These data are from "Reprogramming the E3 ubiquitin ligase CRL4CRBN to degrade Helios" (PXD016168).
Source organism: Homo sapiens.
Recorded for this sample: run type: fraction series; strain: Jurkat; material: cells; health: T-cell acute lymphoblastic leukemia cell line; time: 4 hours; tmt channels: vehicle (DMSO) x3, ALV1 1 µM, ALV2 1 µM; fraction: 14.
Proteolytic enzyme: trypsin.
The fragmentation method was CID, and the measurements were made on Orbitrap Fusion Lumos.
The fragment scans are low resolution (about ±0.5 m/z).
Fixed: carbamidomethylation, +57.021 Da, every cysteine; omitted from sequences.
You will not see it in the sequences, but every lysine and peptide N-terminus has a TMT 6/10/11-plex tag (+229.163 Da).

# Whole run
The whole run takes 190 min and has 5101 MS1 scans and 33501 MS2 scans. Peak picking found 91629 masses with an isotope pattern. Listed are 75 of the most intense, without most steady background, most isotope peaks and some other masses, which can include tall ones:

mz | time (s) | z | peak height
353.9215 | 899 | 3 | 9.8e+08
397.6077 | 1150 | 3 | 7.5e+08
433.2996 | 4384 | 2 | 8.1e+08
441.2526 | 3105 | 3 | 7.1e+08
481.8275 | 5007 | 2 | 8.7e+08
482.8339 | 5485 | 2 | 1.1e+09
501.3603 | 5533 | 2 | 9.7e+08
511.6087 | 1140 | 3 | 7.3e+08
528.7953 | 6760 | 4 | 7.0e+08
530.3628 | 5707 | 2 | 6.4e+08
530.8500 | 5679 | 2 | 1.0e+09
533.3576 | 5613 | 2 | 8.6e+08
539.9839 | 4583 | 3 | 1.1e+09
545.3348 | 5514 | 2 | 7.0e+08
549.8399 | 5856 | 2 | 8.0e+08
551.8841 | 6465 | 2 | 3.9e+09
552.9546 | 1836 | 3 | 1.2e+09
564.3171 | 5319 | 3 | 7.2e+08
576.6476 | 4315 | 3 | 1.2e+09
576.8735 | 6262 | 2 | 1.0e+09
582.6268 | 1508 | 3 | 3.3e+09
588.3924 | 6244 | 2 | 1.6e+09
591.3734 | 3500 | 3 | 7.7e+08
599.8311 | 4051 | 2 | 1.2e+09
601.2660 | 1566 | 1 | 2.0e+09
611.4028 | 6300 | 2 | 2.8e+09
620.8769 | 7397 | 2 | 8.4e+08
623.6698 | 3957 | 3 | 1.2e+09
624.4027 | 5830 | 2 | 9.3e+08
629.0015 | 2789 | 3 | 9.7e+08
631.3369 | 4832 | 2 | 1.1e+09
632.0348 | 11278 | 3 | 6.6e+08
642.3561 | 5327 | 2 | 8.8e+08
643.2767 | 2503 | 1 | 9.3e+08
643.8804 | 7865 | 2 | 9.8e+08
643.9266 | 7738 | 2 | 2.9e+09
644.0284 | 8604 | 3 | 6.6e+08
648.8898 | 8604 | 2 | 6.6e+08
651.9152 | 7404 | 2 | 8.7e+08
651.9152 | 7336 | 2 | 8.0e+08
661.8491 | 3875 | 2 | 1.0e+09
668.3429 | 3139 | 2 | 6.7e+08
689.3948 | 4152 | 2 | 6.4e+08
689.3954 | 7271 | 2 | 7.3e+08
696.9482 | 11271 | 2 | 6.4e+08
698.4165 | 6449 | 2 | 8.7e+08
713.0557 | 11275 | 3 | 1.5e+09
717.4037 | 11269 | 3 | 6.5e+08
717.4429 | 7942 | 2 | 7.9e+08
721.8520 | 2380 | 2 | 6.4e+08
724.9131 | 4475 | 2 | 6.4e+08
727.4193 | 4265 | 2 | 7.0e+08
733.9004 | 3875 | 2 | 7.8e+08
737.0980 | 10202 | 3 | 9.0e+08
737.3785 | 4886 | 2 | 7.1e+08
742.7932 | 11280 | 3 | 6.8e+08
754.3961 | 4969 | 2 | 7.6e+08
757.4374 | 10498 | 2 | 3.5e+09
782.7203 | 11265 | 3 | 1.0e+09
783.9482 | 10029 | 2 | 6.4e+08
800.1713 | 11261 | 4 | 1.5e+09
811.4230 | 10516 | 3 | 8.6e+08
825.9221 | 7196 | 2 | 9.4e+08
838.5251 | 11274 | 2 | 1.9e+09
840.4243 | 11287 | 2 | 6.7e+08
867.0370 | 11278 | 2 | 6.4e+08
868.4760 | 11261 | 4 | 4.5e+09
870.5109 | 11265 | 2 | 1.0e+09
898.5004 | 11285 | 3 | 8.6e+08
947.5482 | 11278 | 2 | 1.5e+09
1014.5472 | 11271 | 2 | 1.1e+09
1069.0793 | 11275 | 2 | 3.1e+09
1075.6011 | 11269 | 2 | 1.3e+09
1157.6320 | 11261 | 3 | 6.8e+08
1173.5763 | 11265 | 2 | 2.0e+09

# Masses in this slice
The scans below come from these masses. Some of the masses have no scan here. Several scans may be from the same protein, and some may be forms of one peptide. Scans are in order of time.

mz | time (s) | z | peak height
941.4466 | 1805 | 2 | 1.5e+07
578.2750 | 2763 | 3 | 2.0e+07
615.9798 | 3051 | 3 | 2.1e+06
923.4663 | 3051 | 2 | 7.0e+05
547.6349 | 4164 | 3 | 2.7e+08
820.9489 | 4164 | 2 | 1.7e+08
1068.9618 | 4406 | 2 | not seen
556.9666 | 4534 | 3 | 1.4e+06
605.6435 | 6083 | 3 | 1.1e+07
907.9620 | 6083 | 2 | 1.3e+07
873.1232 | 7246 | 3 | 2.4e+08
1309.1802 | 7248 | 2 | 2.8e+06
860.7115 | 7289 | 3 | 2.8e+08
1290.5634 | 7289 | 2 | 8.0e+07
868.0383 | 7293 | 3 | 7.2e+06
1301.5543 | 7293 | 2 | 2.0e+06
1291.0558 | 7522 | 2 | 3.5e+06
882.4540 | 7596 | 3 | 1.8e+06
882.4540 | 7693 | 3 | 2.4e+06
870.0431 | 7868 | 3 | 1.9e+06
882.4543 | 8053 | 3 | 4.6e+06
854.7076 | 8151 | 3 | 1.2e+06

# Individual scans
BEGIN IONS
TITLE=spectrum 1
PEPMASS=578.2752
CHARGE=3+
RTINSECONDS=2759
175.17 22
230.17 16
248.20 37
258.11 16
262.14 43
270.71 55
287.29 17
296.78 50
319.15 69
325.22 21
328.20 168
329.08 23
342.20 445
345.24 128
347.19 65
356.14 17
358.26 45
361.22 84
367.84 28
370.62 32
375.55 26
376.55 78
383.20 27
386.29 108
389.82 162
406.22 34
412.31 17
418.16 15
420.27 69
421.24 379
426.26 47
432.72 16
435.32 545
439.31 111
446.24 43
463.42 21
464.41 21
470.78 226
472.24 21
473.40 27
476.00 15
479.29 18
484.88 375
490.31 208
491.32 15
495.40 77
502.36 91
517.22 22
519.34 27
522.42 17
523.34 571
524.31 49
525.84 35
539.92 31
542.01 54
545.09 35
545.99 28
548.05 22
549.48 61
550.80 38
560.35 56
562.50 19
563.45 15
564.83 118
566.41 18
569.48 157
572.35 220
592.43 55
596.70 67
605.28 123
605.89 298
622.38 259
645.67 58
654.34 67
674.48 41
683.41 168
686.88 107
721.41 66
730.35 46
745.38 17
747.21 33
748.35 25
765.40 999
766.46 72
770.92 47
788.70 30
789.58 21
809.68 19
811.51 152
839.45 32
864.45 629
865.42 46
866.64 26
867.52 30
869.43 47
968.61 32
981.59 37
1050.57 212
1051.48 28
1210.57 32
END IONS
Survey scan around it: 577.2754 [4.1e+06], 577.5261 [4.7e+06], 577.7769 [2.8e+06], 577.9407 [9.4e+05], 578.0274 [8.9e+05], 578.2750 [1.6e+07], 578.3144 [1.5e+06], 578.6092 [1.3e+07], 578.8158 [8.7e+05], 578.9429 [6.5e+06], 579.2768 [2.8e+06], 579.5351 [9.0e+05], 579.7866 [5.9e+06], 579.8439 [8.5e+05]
Possible peptides:
- GVHCWVCDESVR (99%)
From: DNA primase small subunit (PRIM1, P49642)
Fragment assignments:
- y1, 175.17
- b4++, 342.20
- y3, 361.22
- y6++, 383.20
- b2, 386.29
- b5++, 435.32
- b6++, 484.88
- y4, 490.31
- y4 iso1, 491.32
- a3, 495.40
- b3, 523.34
- b3 iso1, 524.31
- y8++, 525.84
- b7++, 564.83
- precursor-H2O+++, 572.35
- y5, 605.28
- y9++, 605.89
- b8++, 622.38
- y10++, 674.48
- b4, 683.41
- b9++, 686.88
- b10++, 730.35
- y6, 765.40
- y6 iso1, 766.46
- y7, 864.45
- y7 iso1, 865.42
- b5, 869.43
- b6, 968.61
- y8, 1050.57
- y8 iso1, 1051.48
- y9, 1210.57

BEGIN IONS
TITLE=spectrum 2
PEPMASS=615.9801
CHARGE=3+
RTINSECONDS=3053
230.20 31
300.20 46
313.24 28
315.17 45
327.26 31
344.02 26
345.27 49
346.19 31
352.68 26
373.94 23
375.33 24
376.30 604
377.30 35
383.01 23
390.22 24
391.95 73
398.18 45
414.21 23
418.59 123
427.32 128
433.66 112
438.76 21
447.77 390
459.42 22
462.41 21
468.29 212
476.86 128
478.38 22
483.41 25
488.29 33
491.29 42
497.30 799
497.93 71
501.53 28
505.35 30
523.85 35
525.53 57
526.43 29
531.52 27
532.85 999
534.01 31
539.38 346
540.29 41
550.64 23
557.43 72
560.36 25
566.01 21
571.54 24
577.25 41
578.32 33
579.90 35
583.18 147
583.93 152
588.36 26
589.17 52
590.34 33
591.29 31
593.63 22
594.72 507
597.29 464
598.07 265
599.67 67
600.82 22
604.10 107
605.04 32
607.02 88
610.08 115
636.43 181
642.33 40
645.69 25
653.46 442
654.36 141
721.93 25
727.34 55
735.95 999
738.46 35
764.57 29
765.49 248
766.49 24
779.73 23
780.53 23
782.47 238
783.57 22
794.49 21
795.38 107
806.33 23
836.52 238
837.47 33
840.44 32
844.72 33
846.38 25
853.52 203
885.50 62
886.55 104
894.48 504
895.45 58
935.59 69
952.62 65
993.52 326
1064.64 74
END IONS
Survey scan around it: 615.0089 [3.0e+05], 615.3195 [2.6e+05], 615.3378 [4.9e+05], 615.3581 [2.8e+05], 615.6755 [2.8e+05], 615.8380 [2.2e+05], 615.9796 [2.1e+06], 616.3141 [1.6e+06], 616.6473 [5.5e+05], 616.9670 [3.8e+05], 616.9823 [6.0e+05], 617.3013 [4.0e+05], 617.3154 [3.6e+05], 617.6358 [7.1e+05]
Possible peptides:
- CTSCGVVAENYK (99%)
From: NAD-dependent protein deacylase sirtuin-5, mitochondrial (SIRT5, Q9NXA8)
Fragment assignments:
- y1, 376.30
- y1 iso1, 377.30
- b1, 390.22
- y5++, 427.32
- b6++, 447.77
- y6++, 476.86
- b2, 491.29
- b7++, 497.30
- b8++, 532.85
- y2, 539.38
- y2 iso1, 540.29
- b3-H2O, 560.36
- b9++, 597.29
- precursor-H2O+++, 610.08
- y3-NH3, 636.43
- y3, 653.46
- b11++, 735.95
- y4-NH3, 765.49
- y4-NH3 iso1, 766.49
- y4, 782.47
- y4 iso1, 783.57
- b5, 795.38
- y5-NH3, 836.52
- y5-NH3 iso1, 837.47
- y5, 853.52
- b6, 894.48
- b6 iso1, 895.45
- y6, 952.62
- b7, 993.52
- b8, 1064.64

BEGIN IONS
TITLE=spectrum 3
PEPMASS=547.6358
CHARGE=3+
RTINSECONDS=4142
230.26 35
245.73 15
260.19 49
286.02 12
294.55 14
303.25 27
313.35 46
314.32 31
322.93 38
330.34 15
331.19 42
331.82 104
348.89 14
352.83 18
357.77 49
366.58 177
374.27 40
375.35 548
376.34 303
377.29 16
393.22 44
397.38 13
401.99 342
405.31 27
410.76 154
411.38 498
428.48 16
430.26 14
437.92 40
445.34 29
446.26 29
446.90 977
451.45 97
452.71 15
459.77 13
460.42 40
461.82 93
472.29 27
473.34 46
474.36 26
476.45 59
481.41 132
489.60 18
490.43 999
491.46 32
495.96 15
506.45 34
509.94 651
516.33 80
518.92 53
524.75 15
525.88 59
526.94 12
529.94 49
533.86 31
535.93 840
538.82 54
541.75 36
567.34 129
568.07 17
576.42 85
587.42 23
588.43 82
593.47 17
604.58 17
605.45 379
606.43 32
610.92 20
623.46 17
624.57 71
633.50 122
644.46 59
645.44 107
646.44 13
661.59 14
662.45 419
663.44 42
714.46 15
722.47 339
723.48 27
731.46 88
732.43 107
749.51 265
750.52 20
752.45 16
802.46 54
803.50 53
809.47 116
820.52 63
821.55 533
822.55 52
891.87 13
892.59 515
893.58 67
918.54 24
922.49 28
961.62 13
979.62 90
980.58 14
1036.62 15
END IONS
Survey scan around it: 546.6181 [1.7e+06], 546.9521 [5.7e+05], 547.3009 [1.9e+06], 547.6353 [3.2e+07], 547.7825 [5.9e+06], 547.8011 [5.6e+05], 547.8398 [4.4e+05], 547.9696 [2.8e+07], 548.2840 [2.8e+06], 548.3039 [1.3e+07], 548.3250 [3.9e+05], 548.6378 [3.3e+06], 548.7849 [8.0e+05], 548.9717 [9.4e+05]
Possible peptides:
- YLSEVASGDNK (99%)
From: 14-3-3 protein beta/alpha (YWHAB, P31946)
Fragment assignments:
- y3++, 303.25
- y4++, 331.82
- y5++, 375.35
- y1, 376.34
- y1 iso1, 377.29
- b1, 393.22
- y6++, 410.76
- b6++, 446.90
- y7-H2O++, 451.45
- y7++, 460.42
- y2-NH3, 473.34
- b7-H2O++, 481.41
- y2, 490.43
- y2 iso1, 491.46
- b2, 506.45
- b8-H2O++, 509.94
- b8++, 518.92
- b9-H2O++, 567.34
- b9++, 576.42
- y3-H2O, 587.42
- y3-NH3, 588.43
- y3, 605.45
- y3 iso1, 606.43
- b10++, 633.50
- y4-H2O, 644.46
- y4-NH3, 645.44
- y4-NH3 iso1, 646.44
- y4, 662.45
- y4 iso1, 663.44
- b4, 722.47
- b4 iso1, 723.48
- y5-H2O, 731.46
- y5-NH3, 732.43
- y5, 749.51
- y5 iso1, 750.52
- y6-H2O, 802.46
- y6, 820.52
- b5, 821.55
- b5 iso1, 822.55
- b6, 892.59
- b6 iso1, 893.58
- b7, 979.62
- b7 iso1, 980.58

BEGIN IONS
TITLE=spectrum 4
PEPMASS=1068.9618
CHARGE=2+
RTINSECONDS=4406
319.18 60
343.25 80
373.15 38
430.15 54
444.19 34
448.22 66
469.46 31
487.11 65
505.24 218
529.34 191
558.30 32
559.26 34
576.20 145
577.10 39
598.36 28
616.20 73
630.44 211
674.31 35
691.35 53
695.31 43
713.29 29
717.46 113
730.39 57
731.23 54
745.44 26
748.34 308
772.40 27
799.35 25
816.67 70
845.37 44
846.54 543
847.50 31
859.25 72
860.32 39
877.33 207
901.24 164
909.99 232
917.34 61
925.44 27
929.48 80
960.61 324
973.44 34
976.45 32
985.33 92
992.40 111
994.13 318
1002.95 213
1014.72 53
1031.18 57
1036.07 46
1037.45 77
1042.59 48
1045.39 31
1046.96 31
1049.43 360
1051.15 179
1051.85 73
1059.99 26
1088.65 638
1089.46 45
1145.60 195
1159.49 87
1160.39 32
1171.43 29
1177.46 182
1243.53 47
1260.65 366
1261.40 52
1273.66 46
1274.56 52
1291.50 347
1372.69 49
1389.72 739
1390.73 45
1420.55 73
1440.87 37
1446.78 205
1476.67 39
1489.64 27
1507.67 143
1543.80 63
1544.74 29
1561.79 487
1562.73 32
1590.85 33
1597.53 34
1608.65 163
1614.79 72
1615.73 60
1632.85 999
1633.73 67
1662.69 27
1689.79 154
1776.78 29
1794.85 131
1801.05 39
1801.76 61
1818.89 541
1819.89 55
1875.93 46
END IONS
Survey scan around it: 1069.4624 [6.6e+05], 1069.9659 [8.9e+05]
Possible peptides:
- LWTSENQGDEGDAGEGEN (99%)
From: 14-3-3 protein beta/alpha (YWHAB, P31946)
Fragment assignments:
- y3, 319.18
- b1, 343.25
- y4, 448.22
- y5, 505.24
- b2, 529.34
- y6-H2O, 558.30
- y6-NH3, 559.26
- y6, 576.20
- y6 iso1, 577.10
- b3, 630.44
- y7-NH3, 674.31
- y7, 691.35
- b4, 717.46
- y8-H2O, 730.39
- y8, 748.34
- b5, 846.54
- b5 iso1, 847.50
- y9, 877.33
- b6, 960.61
- y10, 992.40
- y11, 1049.43
- precursor-H2O++, 1059.99
- b7, 1088.65
- b7 iso1, 1089.46
- b8, 1145.60
- y12-H2O, 1159.49
- y12, 1177.46
- b9, 1260.65
- y13-NH3, 1274.56
- y13, 1291.50
- b10-NH3, 1372.69
- b10, 1389.72
- b10 iso1, 1390.73
- y14, 1420.55
- b11, 1446.78
- y15-H2O, 1489.64
- y15, 1507.67
- b12-H2O, 1543.80
- b12, 1561.79
- b12 iso1, 1562.73
- y16, 1608.65
- b13-H2O, 1614.79
- b13, 1632.85
- b13 iso1, 1633.73
- b14, 1689.79
- y17-H2O, 1776.78
- y17, 1794.85
- b15-NH3, 1801.76
- b15, 1818.89
- b15 iso1, 1819.89
- b16, 1875.93

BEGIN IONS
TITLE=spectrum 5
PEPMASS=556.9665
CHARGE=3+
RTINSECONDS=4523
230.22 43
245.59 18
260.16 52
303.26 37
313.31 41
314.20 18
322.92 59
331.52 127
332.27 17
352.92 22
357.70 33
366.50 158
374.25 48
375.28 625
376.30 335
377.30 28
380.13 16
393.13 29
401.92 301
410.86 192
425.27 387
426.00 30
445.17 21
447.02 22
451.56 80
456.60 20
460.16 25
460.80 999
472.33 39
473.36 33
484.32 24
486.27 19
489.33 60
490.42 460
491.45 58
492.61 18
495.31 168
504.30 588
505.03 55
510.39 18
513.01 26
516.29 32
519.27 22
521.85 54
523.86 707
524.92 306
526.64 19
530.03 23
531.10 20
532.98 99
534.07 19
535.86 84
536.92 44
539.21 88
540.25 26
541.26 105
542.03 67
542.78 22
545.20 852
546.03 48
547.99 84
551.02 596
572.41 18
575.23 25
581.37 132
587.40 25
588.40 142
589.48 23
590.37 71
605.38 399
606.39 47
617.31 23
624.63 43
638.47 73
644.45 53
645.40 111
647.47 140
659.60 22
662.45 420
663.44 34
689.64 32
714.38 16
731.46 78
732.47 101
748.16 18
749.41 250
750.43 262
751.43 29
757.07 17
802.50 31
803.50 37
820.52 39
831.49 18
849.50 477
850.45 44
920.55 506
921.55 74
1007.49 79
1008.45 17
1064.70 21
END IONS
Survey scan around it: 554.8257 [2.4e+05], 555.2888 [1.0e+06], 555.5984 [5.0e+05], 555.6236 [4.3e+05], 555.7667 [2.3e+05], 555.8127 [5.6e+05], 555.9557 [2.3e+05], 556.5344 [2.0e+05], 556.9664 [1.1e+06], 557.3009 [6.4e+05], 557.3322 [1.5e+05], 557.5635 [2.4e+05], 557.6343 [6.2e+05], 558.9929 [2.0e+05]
Against scan 3, this peptide measures about 27.99 Da heavier. The peaks in common include scan 3's y1, y2, y3, y4, y5, y5++, y6 and y6++. Moved by the same mass, divided by the ion's charge: scan 3's b4 to 750.43, b5 to 849.50, b6 to 920.55, b7 to 1007.49, b8++ to 532.98.
Possible peptides:
- YLS(+27.99)EVASGDNK (80%)
- something unlisted (20%)
From: 14-3-3 protein beta/alpha (YWHAB, P31946), if the peptide is right
Fragment assignments:
- y5++, 375.28
- y1, 376.30
- y1 iso1, 377.30
- y6++, 410.86
- b5++, 425.27
- y2-H2O, 472.33
- y2, 490.42
- y2 iso1, 491.45
- b7-H2O++, 495.31
- b7++, 504.30
- b8-H2O++, 523.86
- b8++, 532.98
- precursor-H2O+++, 551.02
- b9-H2O++, 581.37
- y3-H2O, 587.40
- y3-NH3, 588.40
- y3-NH3 iso1, 589.48
- b9++, 590.37
- y3, 605.38
- y3 iso1, 606.39
- y4-NH3, 645.40
- b10++, 647.47
- y4, 662.45
- y4 iso1, 663.44
- y5-H2O, 731.46
- b4-H2O, 732.47
- y5, 749.41
- b4, 750.43
- b4 iso1, 751.43
- y6-H2O, 802.50
- y6, 820.52
- b5, 849.50
- b5 iso1, 850.45
- b6, 920.55
- b6 iso1, 921.55
- b7, 1007.49
- b7 iso1, 1008.45
- b8, 1064.70

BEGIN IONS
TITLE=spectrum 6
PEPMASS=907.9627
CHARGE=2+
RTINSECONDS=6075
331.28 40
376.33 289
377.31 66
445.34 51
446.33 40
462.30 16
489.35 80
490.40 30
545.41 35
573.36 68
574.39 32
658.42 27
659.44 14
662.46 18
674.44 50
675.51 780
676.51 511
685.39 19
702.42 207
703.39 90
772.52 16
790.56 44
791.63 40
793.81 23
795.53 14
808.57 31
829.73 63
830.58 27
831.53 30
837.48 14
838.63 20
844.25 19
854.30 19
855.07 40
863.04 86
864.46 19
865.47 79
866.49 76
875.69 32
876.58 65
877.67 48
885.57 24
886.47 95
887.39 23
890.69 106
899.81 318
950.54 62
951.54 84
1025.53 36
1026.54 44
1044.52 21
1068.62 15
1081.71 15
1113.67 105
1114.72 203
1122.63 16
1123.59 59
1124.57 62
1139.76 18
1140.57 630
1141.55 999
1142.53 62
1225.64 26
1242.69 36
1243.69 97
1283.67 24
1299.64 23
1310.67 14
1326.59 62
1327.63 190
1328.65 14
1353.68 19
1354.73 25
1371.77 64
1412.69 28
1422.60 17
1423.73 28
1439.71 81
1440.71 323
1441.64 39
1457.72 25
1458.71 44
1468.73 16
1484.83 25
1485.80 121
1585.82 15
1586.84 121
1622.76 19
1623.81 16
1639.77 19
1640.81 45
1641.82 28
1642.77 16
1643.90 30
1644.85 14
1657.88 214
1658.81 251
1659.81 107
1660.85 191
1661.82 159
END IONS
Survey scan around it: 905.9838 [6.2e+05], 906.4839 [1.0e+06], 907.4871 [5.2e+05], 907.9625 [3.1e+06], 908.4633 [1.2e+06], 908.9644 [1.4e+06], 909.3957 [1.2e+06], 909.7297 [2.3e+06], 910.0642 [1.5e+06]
Possible peptides:
- TNQEYCDWIK (99%)
From: Ubiquitin thioesterase OTU1 (YOD1, Q5VVQ6)
Fragment assignments:
- b1, 331.28
- y1, 376.33
- y1 iso1, 377.31
- b2, 445.34
- y2, 489.35
- y2 iso1, 490.40
- a3, 545.41
- b3, 573.36
- b3 iso1, 574.39
- y3-NH3, 658.42
- y3-NH3 iso1, 659.44
- a4, 674.44
- y3, 675.51
- b4-NH3, 685.39
- b4, 702.42
- b4 iso1, 703.39
- y4, 790.56
- b5, 865.47
- y5, 950.54
- b6, 1025.53
- y6, 1113.67
- b7-NH3, 1123.59
- b7, 1140.57
- y7-NH3, 1225.64
- y7, 1242.69
- b8, 1326.59
- b9, 1439.71
- y9, 1484.83

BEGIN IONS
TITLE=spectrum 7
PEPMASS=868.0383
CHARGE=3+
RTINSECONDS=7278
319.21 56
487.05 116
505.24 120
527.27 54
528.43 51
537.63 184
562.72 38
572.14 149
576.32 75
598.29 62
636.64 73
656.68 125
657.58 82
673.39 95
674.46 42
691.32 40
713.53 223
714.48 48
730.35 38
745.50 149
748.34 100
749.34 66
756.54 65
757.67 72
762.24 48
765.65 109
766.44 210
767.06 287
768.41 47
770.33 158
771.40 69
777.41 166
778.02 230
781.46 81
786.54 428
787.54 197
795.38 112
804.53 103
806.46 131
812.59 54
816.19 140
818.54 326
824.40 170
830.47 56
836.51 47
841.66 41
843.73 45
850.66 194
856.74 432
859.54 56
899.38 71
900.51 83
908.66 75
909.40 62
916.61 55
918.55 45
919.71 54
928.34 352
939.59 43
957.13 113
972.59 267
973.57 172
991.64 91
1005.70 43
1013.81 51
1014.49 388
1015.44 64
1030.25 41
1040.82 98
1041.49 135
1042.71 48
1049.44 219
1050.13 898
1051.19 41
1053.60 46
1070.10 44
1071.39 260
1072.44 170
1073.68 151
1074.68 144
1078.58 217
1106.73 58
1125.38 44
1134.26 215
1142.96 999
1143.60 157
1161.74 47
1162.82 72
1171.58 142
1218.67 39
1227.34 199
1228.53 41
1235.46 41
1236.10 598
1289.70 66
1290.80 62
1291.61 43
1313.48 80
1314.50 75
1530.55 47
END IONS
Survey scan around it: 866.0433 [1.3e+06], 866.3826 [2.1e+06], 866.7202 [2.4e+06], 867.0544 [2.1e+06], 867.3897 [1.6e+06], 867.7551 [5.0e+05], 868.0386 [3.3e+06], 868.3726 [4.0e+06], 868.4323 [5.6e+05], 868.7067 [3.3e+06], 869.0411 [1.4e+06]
Against scan 4, this peptide measures about 465.18 Da heavier. Shared peaks include that scan's y3, y5 and y6.
Possible peptides:
- DNLTLWTSENQGDEGDAGEGEN + a sodium ion in place of a proton (+21.982 Da) (site open) (90%)
From: 14-3-3 protein beta/alpha (YWHAB, P31946)
Fragment assignments:
- y3, 319.21
- y5, 505.24
- y6, 576.32
- b4, 673.39
- b4 iso1, 674.46
- b11++, 766.44
- y8, 770.33
- y8 iso1, 771.40
- b5, 786.54
- b5 iso1, 787.54
- b12++, 795.38
- y9, 899.38
- b6, 972.59
- b6 iso1, 973.57
- y10, 1014.49
- y10 iso1, 1015.44
- b17++, 1049.44
- y11, 1071.39
- y11 iso1, 1072.44
- b19++, 1142.96
- b8-NH3, 1143.60
- b9, 1289.70
- b9 iso1, 1290.80
- y13, 1313.48
- y13 iso1, 1314.50

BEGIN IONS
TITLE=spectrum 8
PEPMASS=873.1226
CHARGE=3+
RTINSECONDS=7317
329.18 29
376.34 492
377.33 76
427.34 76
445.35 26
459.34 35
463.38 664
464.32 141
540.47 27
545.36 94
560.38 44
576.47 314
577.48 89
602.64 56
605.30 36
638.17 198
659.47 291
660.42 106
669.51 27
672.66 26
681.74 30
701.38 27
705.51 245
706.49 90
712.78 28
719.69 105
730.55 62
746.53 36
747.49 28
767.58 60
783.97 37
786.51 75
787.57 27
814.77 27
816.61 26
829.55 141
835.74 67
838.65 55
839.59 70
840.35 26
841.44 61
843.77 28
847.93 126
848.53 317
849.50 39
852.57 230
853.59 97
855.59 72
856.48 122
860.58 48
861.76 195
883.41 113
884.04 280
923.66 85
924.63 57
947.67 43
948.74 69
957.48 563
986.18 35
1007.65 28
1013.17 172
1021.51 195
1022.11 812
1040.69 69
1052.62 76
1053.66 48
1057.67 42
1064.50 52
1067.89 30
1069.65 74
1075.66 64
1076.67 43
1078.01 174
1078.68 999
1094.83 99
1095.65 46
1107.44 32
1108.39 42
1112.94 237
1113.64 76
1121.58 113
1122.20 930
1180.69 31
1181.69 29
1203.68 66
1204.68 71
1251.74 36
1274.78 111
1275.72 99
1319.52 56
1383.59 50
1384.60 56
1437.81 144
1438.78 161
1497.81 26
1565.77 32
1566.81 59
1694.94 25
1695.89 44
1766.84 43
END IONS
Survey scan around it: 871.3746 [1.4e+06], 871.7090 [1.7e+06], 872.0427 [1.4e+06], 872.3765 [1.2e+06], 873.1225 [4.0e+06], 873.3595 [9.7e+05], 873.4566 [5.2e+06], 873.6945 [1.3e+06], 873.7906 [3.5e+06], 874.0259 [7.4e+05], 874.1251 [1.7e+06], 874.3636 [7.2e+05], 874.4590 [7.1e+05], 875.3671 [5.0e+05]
Possible peptides:
- QTTVSNSQQAYQEAFEISK (99%)
From: 14-3-3 protein beta/alpha (YWHAB, P31946)
Fragment assignments:
- y1, 376.34
- y1 iso1, 377.33
- y2-H2O, 445.35
- b2, 459.34
- y2, 463.38
- y2 iso1, 464.32
- b3, 560.38
- y3, 576.47
- y3 iso1, 577.48
- b10++, 638.17
- b4, 659.47
- b4 iso1, 660.42
- y9++, 672.66
- y4, 705.51
- y4 iso1, 706.49
- b11++, 719.69
- b5, 746.53
- b13++, 847.93
- y5, 852.57
- y5 iso1, 853.59
- b6, 860.58
- b14++, 883.41
- y6, 923.66
- y6 iso1, 924.63
- b7, 947.67
- b16++, 1021.51
- y7, 1052.62
- y7 iso1, 1053.66
- b8-H2O, 1057.67
- b8, 1075.66
- b8 iso1, 1076.67
- b17++, 1078.01
- b18++ or y18-H2O++, 1121.58
- y8, 1180.69
- y8 iso1, 1181.69
- b9, 1203.68
- b10, 1274.78
- b10 iso1, 1275.72
- b11, 1437.81
- b11 iso1, 1438.78
- b12, 1565.77
- b13, 1694.94

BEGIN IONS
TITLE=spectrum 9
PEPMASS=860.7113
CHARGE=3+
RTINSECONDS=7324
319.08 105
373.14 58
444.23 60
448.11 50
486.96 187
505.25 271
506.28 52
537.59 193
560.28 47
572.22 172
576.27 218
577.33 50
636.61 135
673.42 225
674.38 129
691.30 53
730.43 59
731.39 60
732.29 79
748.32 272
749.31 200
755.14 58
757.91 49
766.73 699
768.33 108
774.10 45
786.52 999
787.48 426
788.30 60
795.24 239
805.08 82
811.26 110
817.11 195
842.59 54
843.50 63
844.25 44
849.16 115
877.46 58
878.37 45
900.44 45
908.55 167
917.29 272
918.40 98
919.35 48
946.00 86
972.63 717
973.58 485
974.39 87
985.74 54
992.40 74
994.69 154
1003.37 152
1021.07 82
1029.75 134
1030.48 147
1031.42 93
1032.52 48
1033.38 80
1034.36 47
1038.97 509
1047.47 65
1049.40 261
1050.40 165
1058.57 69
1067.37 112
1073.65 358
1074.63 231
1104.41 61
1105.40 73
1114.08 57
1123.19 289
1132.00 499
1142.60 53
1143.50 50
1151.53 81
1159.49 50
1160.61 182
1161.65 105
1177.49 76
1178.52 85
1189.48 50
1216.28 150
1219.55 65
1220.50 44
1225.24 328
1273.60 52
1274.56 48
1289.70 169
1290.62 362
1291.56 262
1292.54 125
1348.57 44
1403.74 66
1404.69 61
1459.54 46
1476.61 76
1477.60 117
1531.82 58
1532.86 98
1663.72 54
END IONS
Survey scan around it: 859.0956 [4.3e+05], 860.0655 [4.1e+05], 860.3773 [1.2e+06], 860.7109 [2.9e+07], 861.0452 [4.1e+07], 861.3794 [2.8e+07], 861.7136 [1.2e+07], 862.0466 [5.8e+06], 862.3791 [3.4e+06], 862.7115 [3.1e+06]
Compared with scan 7, the neutral mass is about 21.98 Da lighter. Recurring here: that scan's b5, b6, b9, b11++, b12++, y3, y5 and y6. Moved by the same mass, divided by the ion's charge: that scan's b19++ to 1132.00, y8 to 748.32, y9 to 877.46, y10 to 992.40, y11 to 1049.40.
Possible peptides:
- DNLTLWTSENQGDEGDAGEGEN (99%)
From: 14-3-3 protein beta/alpha (YWHAB, P31946)
Fragment assignments:
- y3, 319.08
- y4, 448.11
- b6++, 486.96
- y5, 505.25
- y5 iso1, 506.28
- b7++, 537.59
- y6, 576.27
- y6 iso1, 577.33
- b4, 673.42
- b4 iso1, 674.38
- y7, 691.30
- y8-NH3, 731.39
- y8, 748.32
- b11++, 766.73
- b5, 786.52
- b5 iso1, 787.48
- b12++, 795.24
- b13-H2O++, 843.50
- y9, 877.46
- b14++, 917.29
- b6, 972.63
- b6 iso1, 973.58
- y10, 992.40
- b16++, 1003.37
- b17-H2O++, 1029.75
- b17++, 1038.97
- y11, 1049.40
- y11 iso1, 1050.40
- b18++, 1067.37
- b7, 1073.65
- b7 iso1, 1074.63
- b19++, 1132.00
- b8-H2O, 1142.60
- y12-H2O, 1159.49
- y12, 1177.49
- b9, 1289.70
- b10, 1403.74
- b10 iso1, 1404.69
- b11, 1531.82

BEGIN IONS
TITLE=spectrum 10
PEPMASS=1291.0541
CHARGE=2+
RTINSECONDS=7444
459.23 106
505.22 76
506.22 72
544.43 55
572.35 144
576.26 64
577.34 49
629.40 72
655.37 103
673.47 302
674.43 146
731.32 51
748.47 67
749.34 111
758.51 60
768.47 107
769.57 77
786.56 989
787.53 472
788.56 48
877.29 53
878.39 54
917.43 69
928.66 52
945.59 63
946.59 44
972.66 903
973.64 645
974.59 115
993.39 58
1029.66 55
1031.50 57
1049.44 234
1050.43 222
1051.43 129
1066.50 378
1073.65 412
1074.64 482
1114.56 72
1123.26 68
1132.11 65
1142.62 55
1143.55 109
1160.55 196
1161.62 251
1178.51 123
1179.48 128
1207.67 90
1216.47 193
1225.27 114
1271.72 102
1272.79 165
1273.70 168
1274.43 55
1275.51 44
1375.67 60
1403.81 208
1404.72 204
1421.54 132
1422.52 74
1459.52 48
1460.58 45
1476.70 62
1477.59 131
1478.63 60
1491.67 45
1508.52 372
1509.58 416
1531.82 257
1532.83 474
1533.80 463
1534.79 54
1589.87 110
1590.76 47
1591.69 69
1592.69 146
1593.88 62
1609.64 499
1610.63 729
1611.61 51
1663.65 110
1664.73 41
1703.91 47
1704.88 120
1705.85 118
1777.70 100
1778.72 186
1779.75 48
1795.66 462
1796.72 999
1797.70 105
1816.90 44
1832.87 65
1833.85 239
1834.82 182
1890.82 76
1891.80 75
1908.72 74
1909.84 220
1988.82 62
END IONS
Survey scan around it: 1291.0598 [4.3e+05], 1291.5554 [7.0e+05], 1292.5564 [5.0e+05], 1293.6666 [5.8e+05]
Compared with scan 9, this peptide measures about 0.98 Da heavier. Recurring here: that scan's b6, b7, b10, y5, y6, y8, y9 and y11.
Possible peptides:
- DNLTLWTSENQ(+0.98)GDEGDAGEGEN (75%)
- DNLTLWTSEN(+0.98)QGDEGDAGEGEN (15%)
- DNLTLWTSENQGDEGDAGEGEN(+0.98) (5%)
Positional isomers that this scan does not fully resolve.
From: 14-3-3 protein beta/alpha (YWHAB, P31946)
Fragment assignments for the first candidate:
- b2, 459.23
- y5, 505.22
- a3, 544.43
- b3, 572.35
- y6, 576.26
- b4-H2O, 655.37
- b4, 673.47
- b4 iso1, 674.43
- y8-NH3, 731.32
- y8, 748.47
- a5, 758.51
- b5-H2O, 768.47
- b5, 786.56
- b5 iso1, 787.53
- y9, 877.29
- b6, 972.66
- b6 iso1, 973.64
- y11-H2O, 1031.50
- y11, 1049.44
- b7, 1073.65
- b8-H2O, 1142.62
- b8-NH3, 1143.55
- b8 or y12-H2O, 1160.55
- y12, 1178.51
- b9-H2O, 1271.72
- b9-NH3, 1272.79
- y13-H2O, 1274.43
- b10, 1403.81
- b10 iso1, 1404.72
- y14, 1421.54
- y14 iso1, 1422.52
- y15, 1508.52
- y15 iso1, 1509.58
- b11, 1532.83
- b11 iso1, 1533.80
- b12, 1589.87
- b12 iso1, 1590.76
- y16-H2O, 1591.69
- y16-NH3, 1592.69
- y16-NH3 iso1, 1593.88
- y16, 1609.64
- b13, 1704.88
- b13 iso1, 1705.85
- y17-H2O, 1777.70
- y17-NH3, 1778.72
- y17-NH3 iso1, 1779.75
- y17, 1795.66
- b14-NH3, 1816.90
- b14, 1833.85
- b14 iso1, 1834.82
- y18, 1908.72

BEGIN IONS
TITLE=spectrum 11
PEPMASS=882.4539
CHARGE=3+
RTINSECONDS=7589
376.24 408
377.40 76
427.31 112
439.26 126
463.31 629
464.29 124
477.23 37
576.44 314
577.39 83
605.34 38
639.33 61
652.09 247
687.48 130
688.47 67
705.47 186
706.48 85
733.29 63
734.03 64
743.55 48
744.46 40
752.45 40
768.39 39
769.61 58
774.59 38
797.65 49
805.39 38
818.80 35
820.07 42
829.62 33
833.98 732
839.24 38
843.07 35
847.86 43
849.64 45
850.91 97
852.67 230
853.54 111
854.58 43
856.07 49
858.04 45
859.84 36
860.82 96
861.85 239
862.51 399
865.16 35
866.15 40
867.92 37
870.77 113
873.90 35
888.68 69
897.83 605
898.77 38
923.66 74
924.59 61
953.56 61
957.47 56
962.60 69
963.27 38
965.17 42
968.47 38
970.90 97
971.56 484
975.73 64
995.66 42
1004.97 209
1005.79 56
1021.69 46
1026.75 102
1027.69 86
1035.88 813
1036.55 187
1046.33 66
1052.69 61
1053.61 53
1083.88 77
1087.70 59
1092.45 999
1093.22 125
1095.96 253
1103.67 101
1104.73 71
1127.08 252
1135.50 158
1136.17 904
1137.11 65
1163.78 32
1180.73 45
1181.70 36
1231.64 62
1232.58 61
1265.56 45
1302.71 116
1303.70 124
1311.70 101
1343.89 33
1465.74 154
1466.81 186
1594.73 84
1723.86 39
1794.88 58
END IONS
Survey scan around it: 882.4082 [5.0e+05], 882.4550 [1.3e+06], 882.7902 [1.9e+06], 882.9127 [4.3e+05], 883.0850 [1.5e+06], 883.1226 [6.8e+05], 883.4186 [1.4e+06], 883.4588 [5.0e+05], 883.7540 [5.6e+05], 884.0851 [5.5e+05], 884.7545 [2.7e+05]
Possible peptides:
- QTT(+27.99)VSNSQQAYQEAFEISK (30%)
- QT(+27.99)TVSNSQQAYQEAFEISK (30%)
- QTTVS(+27.99)NSQQAYQEAFEISK (25%)
- QTTVSNS(+27.99)QQAYQEAFEISK (5%)
Positional isomers that this scan does not fully resolve.
From: 14-3-3 protein beta/alpha (YWHAB, P31946)
Fragment assignments for the first candidate:
- y1, 376.24
- y1 iso1, 377.40
- y2, 463.31
- y2 iso1, 464.29
- y3, 576.44
- y3 iso1, 577.39
- b10++, 652.09
- b4 or y4-H2O, 687.48
- y4, 705.47
- y4 iso1, 706.48
- b5, 774.59
- y5, 852.67
- y5 iso1, 853.54
- b13++, 861.85
- b14++, 897.83
- y6, 923.66
- b7-H2O, 957.47
- b15++, 970.90
- b16-H2O++, 1026.75
- b16++, 1035.88
- y7, 1052.69
- b17++, 1092.45
- b8, 1103.67
- b8 iso1, 1104.73
- b18++ or y18-H2O++, 1135.50
- y8, 1180.73
- y8 iso1, 1181.70
- b9, 1231.64
- b10, 1302.71
- b11, 1465.74

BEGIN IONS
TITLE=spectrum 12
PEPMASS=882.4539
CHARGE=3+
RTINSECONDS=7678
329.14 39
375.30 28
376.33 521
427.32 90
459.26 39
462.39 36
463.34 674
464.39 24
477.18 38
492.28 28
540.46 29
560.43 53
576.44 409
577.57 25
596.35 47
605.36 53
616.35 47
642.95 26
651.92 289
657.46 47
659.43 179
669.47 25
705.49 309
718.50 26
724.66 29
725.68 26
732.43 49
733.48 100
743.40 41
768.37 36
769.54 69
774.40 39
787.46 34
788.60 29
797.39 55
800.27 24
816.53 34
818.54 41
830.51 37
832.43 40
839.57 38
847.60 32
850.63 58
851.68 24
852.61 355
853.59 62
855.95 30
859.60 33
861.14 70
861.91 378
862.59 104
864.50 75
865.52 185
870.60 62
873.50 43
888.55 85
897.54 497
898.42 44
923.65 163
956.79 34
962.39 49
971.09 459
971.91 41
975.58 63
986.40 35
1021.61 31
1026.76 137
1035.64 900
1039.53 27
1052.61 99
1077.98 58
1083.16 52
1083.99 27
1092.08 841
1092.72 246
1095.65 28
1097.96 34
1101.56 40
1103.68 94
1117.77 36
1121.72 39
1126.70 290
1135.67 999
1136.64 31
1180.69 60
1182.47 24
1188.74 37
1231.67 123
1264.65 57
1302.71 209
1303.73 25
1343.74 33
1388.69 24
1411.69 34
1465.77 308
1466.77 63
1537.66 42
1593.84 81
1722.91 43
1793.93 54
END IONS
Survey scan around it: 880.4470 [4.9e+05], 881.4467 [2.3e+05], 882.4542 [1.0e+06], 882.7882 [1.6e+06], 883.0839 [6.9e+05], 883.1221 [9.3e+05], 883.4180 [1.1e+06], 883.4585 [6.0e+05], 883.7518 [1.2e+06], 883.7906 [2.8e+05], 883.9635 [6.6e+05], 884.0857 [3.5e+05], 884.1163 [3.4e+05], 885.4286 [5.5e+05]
Against scan 8, the neutral mass is about 27.99 Da heavier. Shared peaks include that scan's y1, y2, y3, y4, y5, y6, y7 and y8. Moved by the same mass: scan 8's b5 to 774.40, b6 to 888.55, b7 to 975.58, b8 to 1103.68, b9 to 1231.67.
Possible peptides:
- QTTVS(+27.99)NSQQAYQEAFEISK (85%)
- something unlisted (15%)
From: 14-3-3 protein beta/alpha (YWHAB, P31946)
Fragment assignments:
- y1, 376.33
- b2, 459.26
- y2, 463.34
- y2 iso1, 464.39
- b3, 560.43
- y3, 576.44
- y3 iso1, 577.57
- b9++, 616.35
- b10++, 651.92
- b4, 659.43
- y4, 705.49
- b11++, 733.48
- b5, 774.40
- y5, 852.61
- y5 iso1, 853.59
- b13++, 861.91
- b6, 888.55
- b14++, 897.54
- y6, 923.65
- b15++, 971.09
- b7, 975.58
- b16-H2O++, 1026.76
- b16++, 1035.64
- y7, 1052.61
- b17++, 1092.08
- b8, 1103.68
- b18-H2O++, 1126.70
- b18++, 1135.67
- y8, 1180.69
- b9, 1231.67
- b10, 1302.71
- b10 iso1, 1303.73
- y9, 1343.74
- b11, 1465.77
- b11 iso1, 1466.77
- b12, 1593.84
- b13, 1722.91
- b14, 1793.93

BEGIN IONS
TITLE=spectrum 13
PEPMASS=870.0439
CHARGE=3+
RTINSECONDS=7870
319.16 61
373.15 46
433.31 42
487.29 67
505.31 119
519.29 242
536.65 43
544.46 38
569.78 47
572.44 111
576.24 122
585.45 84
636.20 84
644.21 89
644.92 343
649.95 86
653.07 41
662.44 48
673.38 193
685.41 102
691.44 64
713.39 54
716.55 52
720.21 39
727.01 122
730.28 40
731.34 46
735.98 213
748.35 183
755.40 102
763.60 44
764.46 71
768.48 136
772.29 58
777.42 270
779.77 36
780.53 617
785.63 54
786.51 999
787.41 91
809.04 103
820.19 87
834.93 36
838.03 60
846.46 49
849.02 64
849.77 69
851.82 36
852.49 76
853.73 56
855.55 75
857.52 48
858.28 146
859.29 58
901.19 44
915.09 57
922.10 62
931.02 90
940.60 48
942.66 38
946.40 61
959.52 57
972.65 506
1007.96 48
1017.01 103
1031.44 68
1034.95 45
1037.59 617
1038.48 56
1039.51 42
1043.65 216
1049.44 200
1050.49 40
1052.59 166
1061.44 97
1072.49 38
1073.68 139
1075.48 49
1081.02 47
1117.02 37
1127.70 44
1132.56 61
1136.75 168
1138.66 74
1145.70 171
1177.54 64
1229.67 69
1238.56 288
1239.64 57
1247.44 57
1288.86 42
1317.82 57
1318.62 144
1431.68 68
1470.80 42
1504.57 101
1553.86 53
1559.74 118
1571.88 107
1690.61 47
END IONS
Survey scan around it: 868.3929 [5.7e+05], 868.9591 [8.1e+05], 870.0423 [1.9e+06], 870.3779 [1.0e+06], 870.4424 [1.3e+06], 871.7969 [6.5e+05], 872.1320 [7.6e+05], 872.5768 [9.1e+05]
Compared with scan 9, this peptide measures about 28.00 Da heavier. Shared peaks include that scan's b7, y3, y5, y6, y7, y8, y11 and y12. Moved by the same mass, divided by the ion's charge: that scan's b9 to 1317.82, b10 to 1431.68, b11 to 1559.74, b11++ to 780.53, b12++ to 809.04.
Possible peptides:
- DNLTLWTS(+27.99)ENQGDEGDAGEGEN (55%)
- DNLTLWT(+27.99)SENQGDEGDAGEGEN (30%)
- something unlisted (15%)
Positional isomers that this scan does not fully resolve.
From: 14-3-3 protein beta/alpha (YWHAB, P31946)
Fragment assignments for the first candidate:
- y3, 319.16
- y5-H2O, 487.29
- y5, 505.31
- a3, 544.46
- b3, 572.44
- y6, 576.24
- b4, 673.38
- y7, 691.44
- y8-NH3, 731.34
- y8, 748.35
- b5-H2O, 768.48
- b11++, 780.53
- b5, 786.51
- b5 iso1, 787.41
- b12++, 809.04
- b14++, 931.02
- b6, 972.65
- b16++, 1017.01
- y11-H2O, 1031.44
- b17-H2O++, 1043.65
- y11, 1049.44
- y11 iso1, 1050.49
- b17++, 1052.59
- b7, 1073.68
- b18++, 1081.02
- b19-H2O++, 1136.75
- b19++, 1145.70
- y12, 1177.54
- b21++, 1238.56
- b9, 1317.82
- b10, 1431.68
- b11, 1559.74

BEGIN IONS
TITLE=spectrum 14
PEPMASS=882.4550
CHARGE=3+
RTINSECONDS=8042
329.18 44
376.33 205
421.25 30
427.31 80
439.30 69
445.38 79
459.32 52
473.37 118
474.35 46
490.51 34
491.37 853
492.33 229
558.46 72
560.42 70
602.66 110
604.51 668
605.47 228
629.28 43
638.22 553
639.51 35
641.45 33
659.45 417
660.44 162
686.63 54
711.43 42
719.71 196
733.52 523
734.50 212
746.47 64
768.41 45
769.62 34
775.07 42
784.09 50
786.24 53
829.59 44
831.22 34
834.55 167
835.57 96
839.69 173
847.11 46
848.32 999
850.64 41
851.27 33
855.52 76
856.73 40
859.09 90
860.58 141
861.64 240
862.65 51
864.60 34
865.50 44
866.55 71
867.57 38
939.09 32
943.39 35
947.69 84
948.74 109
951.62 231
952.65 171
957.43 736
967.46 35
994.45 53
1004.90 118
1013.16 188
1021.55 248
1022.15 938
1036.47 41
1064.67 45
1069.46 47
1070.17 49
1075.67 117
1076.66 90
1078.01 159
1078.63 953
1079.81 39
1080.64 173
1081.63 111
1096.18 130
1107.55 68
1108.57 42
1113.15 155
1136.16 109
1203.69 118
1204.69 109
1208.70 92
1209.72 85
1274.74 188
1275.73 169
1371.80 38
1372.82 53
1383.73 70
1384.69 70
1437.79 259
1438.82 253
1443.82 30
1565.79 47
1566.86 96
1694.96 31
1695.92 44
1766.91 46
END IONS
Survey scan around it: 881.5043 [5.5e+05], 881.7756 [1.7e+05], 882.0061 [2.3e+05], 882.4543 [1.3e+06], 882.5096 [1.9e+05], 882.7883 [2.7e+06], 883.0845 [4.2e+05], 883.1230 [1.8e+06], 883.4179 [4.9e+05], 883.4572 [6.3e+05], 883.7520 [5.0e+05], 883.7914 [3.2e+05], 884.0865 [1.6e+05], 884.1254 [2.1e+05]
The same precursor as scan 12, but 6 min later. A modification may sit on another residue here, which would move the fragments between the two sites. Recurring here: that scan's b2, b3, b4 and y1.
Possible peptides:
- QTTVSNSQQAYQEAFEIS(+27.99)K (90%)
From: 14-3-3 protein beta/alpha (YWHAB, P31946)
Fragment assignments:
- y1, 376.33
- b2, 459.32
- y2-H2O, 473.37
- y2, 491.37
- y2 iso1, 492.33
- b3, 560.42
- b9++, 602.66
- y3, 604.51
- y3 iso1, 605.47
- b10++, 638.22
- b4-H2O, 641.45
- b4, 659.45
- b4 iso1, 660.44
- y9++, 686.63
- b11++, 719.71
- y4, 733.52
- y4 iso1, 734.50
- b5, 746.47
- b13++, 848.32
- b6, 860.58
- b7, 947.69
- y6, 951.62
- y6 iso1, 952.65
- b15++, 957.43
- b16++, 1021.55
- b8, 1075.67
- b8 iso1, 1076.66
- b17++, 1078.01
- y7, 1080.64
- y7 iso1, 1081.63
- b9, 1203.69
- b9 iso1, 1204.69
- y8, 1208.70
- y8 iso1, 1209.72
- b10, 1274.74
- b10 iso1, 1275.73
- y9, 1371.80
- b11, 1437.79
- b11 iso1, 1438.82
- b12, 1565.79
- b13, 1694.96

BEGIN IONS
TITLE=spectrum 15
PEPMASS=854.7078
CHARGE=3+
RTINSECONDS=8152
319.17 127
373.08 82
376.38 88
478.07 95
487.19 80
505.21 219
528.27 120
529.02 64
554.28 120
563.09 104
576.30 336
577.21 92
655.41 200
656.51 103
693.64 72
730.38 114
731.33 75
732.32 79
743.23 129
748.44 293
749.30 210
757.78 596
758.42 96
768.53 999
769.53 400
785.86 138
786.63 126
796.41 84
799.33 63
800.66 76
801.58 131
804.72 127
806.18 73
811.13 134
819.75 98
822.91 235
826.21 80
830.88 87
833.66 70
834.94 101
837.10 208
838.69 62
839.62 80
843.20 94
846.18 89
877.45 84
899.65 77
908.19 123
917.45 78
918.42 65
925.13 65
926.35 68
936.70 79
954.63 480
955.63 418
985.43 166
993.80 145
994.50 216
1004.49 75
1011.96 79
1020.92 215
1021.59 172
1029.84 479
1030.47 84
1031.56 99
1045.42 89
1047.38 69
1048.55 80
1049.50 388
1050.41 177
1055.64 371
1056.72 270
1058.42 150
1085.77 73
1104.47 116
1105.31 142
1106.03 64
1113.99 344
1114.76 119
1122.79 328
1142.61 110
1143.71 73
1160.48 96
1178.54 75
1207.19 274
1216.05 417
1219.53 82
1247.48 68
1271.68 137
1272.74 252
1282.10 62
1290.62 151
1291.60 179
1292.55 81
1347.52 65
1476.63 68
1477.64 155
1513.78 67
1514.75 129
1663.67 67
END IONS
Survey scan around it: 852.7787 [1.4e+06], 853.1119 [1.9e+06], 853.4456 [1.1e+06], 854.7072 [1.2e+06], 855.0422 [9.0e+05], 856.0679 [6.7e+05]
Relative to scan 9, this peptide measures about 18.01 Da lighter. The peaks in common include that scan's y3, y5, y6, y8, y9 and y11. Moved by the same mass: scan 9's b4 to 655.41, b5 to 768.53, b6 to 954.63, b7 to 1055.64, b9 to 1271.68.
Possible peptides:
- D(-18.01)NLTLWTSENQGDEGDAGEGEN (80%)
- DNLT(-18.01)LWTSENQGDEGDAGEGEN (5%)
- something unlisted (15%)
Positional isomers that this scan does not fully resolve.
From: 14-3-3 protein beta/alpha (YWHAB, P31946)
Fragment assignments for the first candidate:
- y3, 319.17
- y5-H2O, 487.19
- y5, 505.21
- b3, 554.28
- y6, 576.30
- y6 iso1, 577.21
- b4, 655.41
- b4 iso1, 656.51
- y8-H2O, 730.38
- y8, 748.44
- b11++, 757.78
- b5, 768.53
- b5 iso1, 769.53
- b12++, 785.86
- y9, 877.45
- b14++, 908.19
- b6, 954.63
- b17++, 1029.84
- y11, 1049.50
- y11 iso1, 1050.41
- b7, 1055.64
- b7 iso1, 1056.72
- b19++, 1122.79
- y12-NH3, 1160.48
- b9, 1271.68
- y13, 1291.60
- y13 iso1, 1292.55
- b11, 1513.78

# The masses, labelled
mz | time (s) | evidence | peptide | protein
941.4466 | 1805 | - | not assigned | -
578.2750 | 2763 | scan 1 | GVHCWVCDESVR | PRIM1
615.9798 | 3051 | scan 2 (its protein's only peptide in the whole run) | CTSCGVVAENYK | SIRT5 (rests on one peptide)
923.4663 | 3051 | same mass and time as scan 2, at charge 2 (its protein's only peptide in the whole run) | CTSCGVVAENYK | SIRT5 (rests on one peptide)
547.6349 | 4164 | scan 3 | YLSEVASGDNK | YWHAB
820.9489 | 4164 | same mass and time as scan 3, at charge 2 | YLSEVASGDNK | YWHAB
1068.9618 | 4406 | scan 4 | LWTSENQGDEGDAGEGEN | YWHAB
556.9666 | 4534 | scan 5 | YLS(+27.99)EVASGDNK (uncertain) | YWHAB, if the peptide is right
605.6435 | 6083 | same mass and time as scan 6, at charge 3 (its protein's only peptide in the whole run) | TNQEYCDWIK | YOD1 (rests on one peptide)
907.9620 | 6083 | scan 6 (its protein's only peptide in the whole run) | TNQEYCDWIK | YOD1 (rests on one peptide)
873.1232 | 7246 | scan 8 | QTTVSNSQQAYQEAFEISK | YWHAB
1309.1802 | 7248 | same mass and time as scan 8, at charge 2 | QTTVSNSQQAYQEAFEISK | YWHAB
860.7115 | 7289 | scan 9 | DNLTLWTSENQGDEGDAGEGEN | YWHAB
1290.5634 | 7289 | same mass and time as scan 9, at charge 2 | DNLTLWTSENQGDEGDAGEGEN | YWHAB
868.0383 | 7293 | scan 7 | DNLTLWTSENQGDEGDAGEGEN with a sodium ion in place of a proton (+21.982 Da); the site is not settled | YWHAB
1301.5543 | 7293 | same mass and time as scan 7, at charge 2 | DNLTLWTSENQGDEGDAGEGEN plus a sodium ion in place of a proton (+21.982 Da), site not determined | YWHAB
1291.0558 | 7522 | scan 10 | DNLTLWTSENQ(+0.98)GDEGDAGEGEN (site uncertain) | YWHAB
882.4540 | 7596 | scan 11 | QTT(+27.99)VSNSQQAYQEAFEISK (site uncertain) | YWHAB
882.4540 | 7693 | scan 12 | QTTVS(+27.99)NSQQAYQEAFEISK | YWHAB
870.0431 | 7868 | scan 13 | DNLTLWTS(+27.99)ENQGDEGDAGEGEN (site uncertain) | YWHAB
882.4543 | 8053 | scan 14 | QTTVSNSQQAYQEAFEIS(+27.99)K | YWHAB
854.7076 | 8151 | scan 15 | D(-18.01)NLTLWTSENQGDEGDAGEGEN (site uncertain) | YWHAB

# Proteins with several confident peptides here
- Scans 3, 4, 7, 8, 9, 10, 11, 12, 13, 14 and 15: 4 peptides of 14-3-3 protein beta/alpha (YWHAB, P31946). These scans cover residues 130-159 and 225-246 of its 246 residues. Scan 5 may belong here too.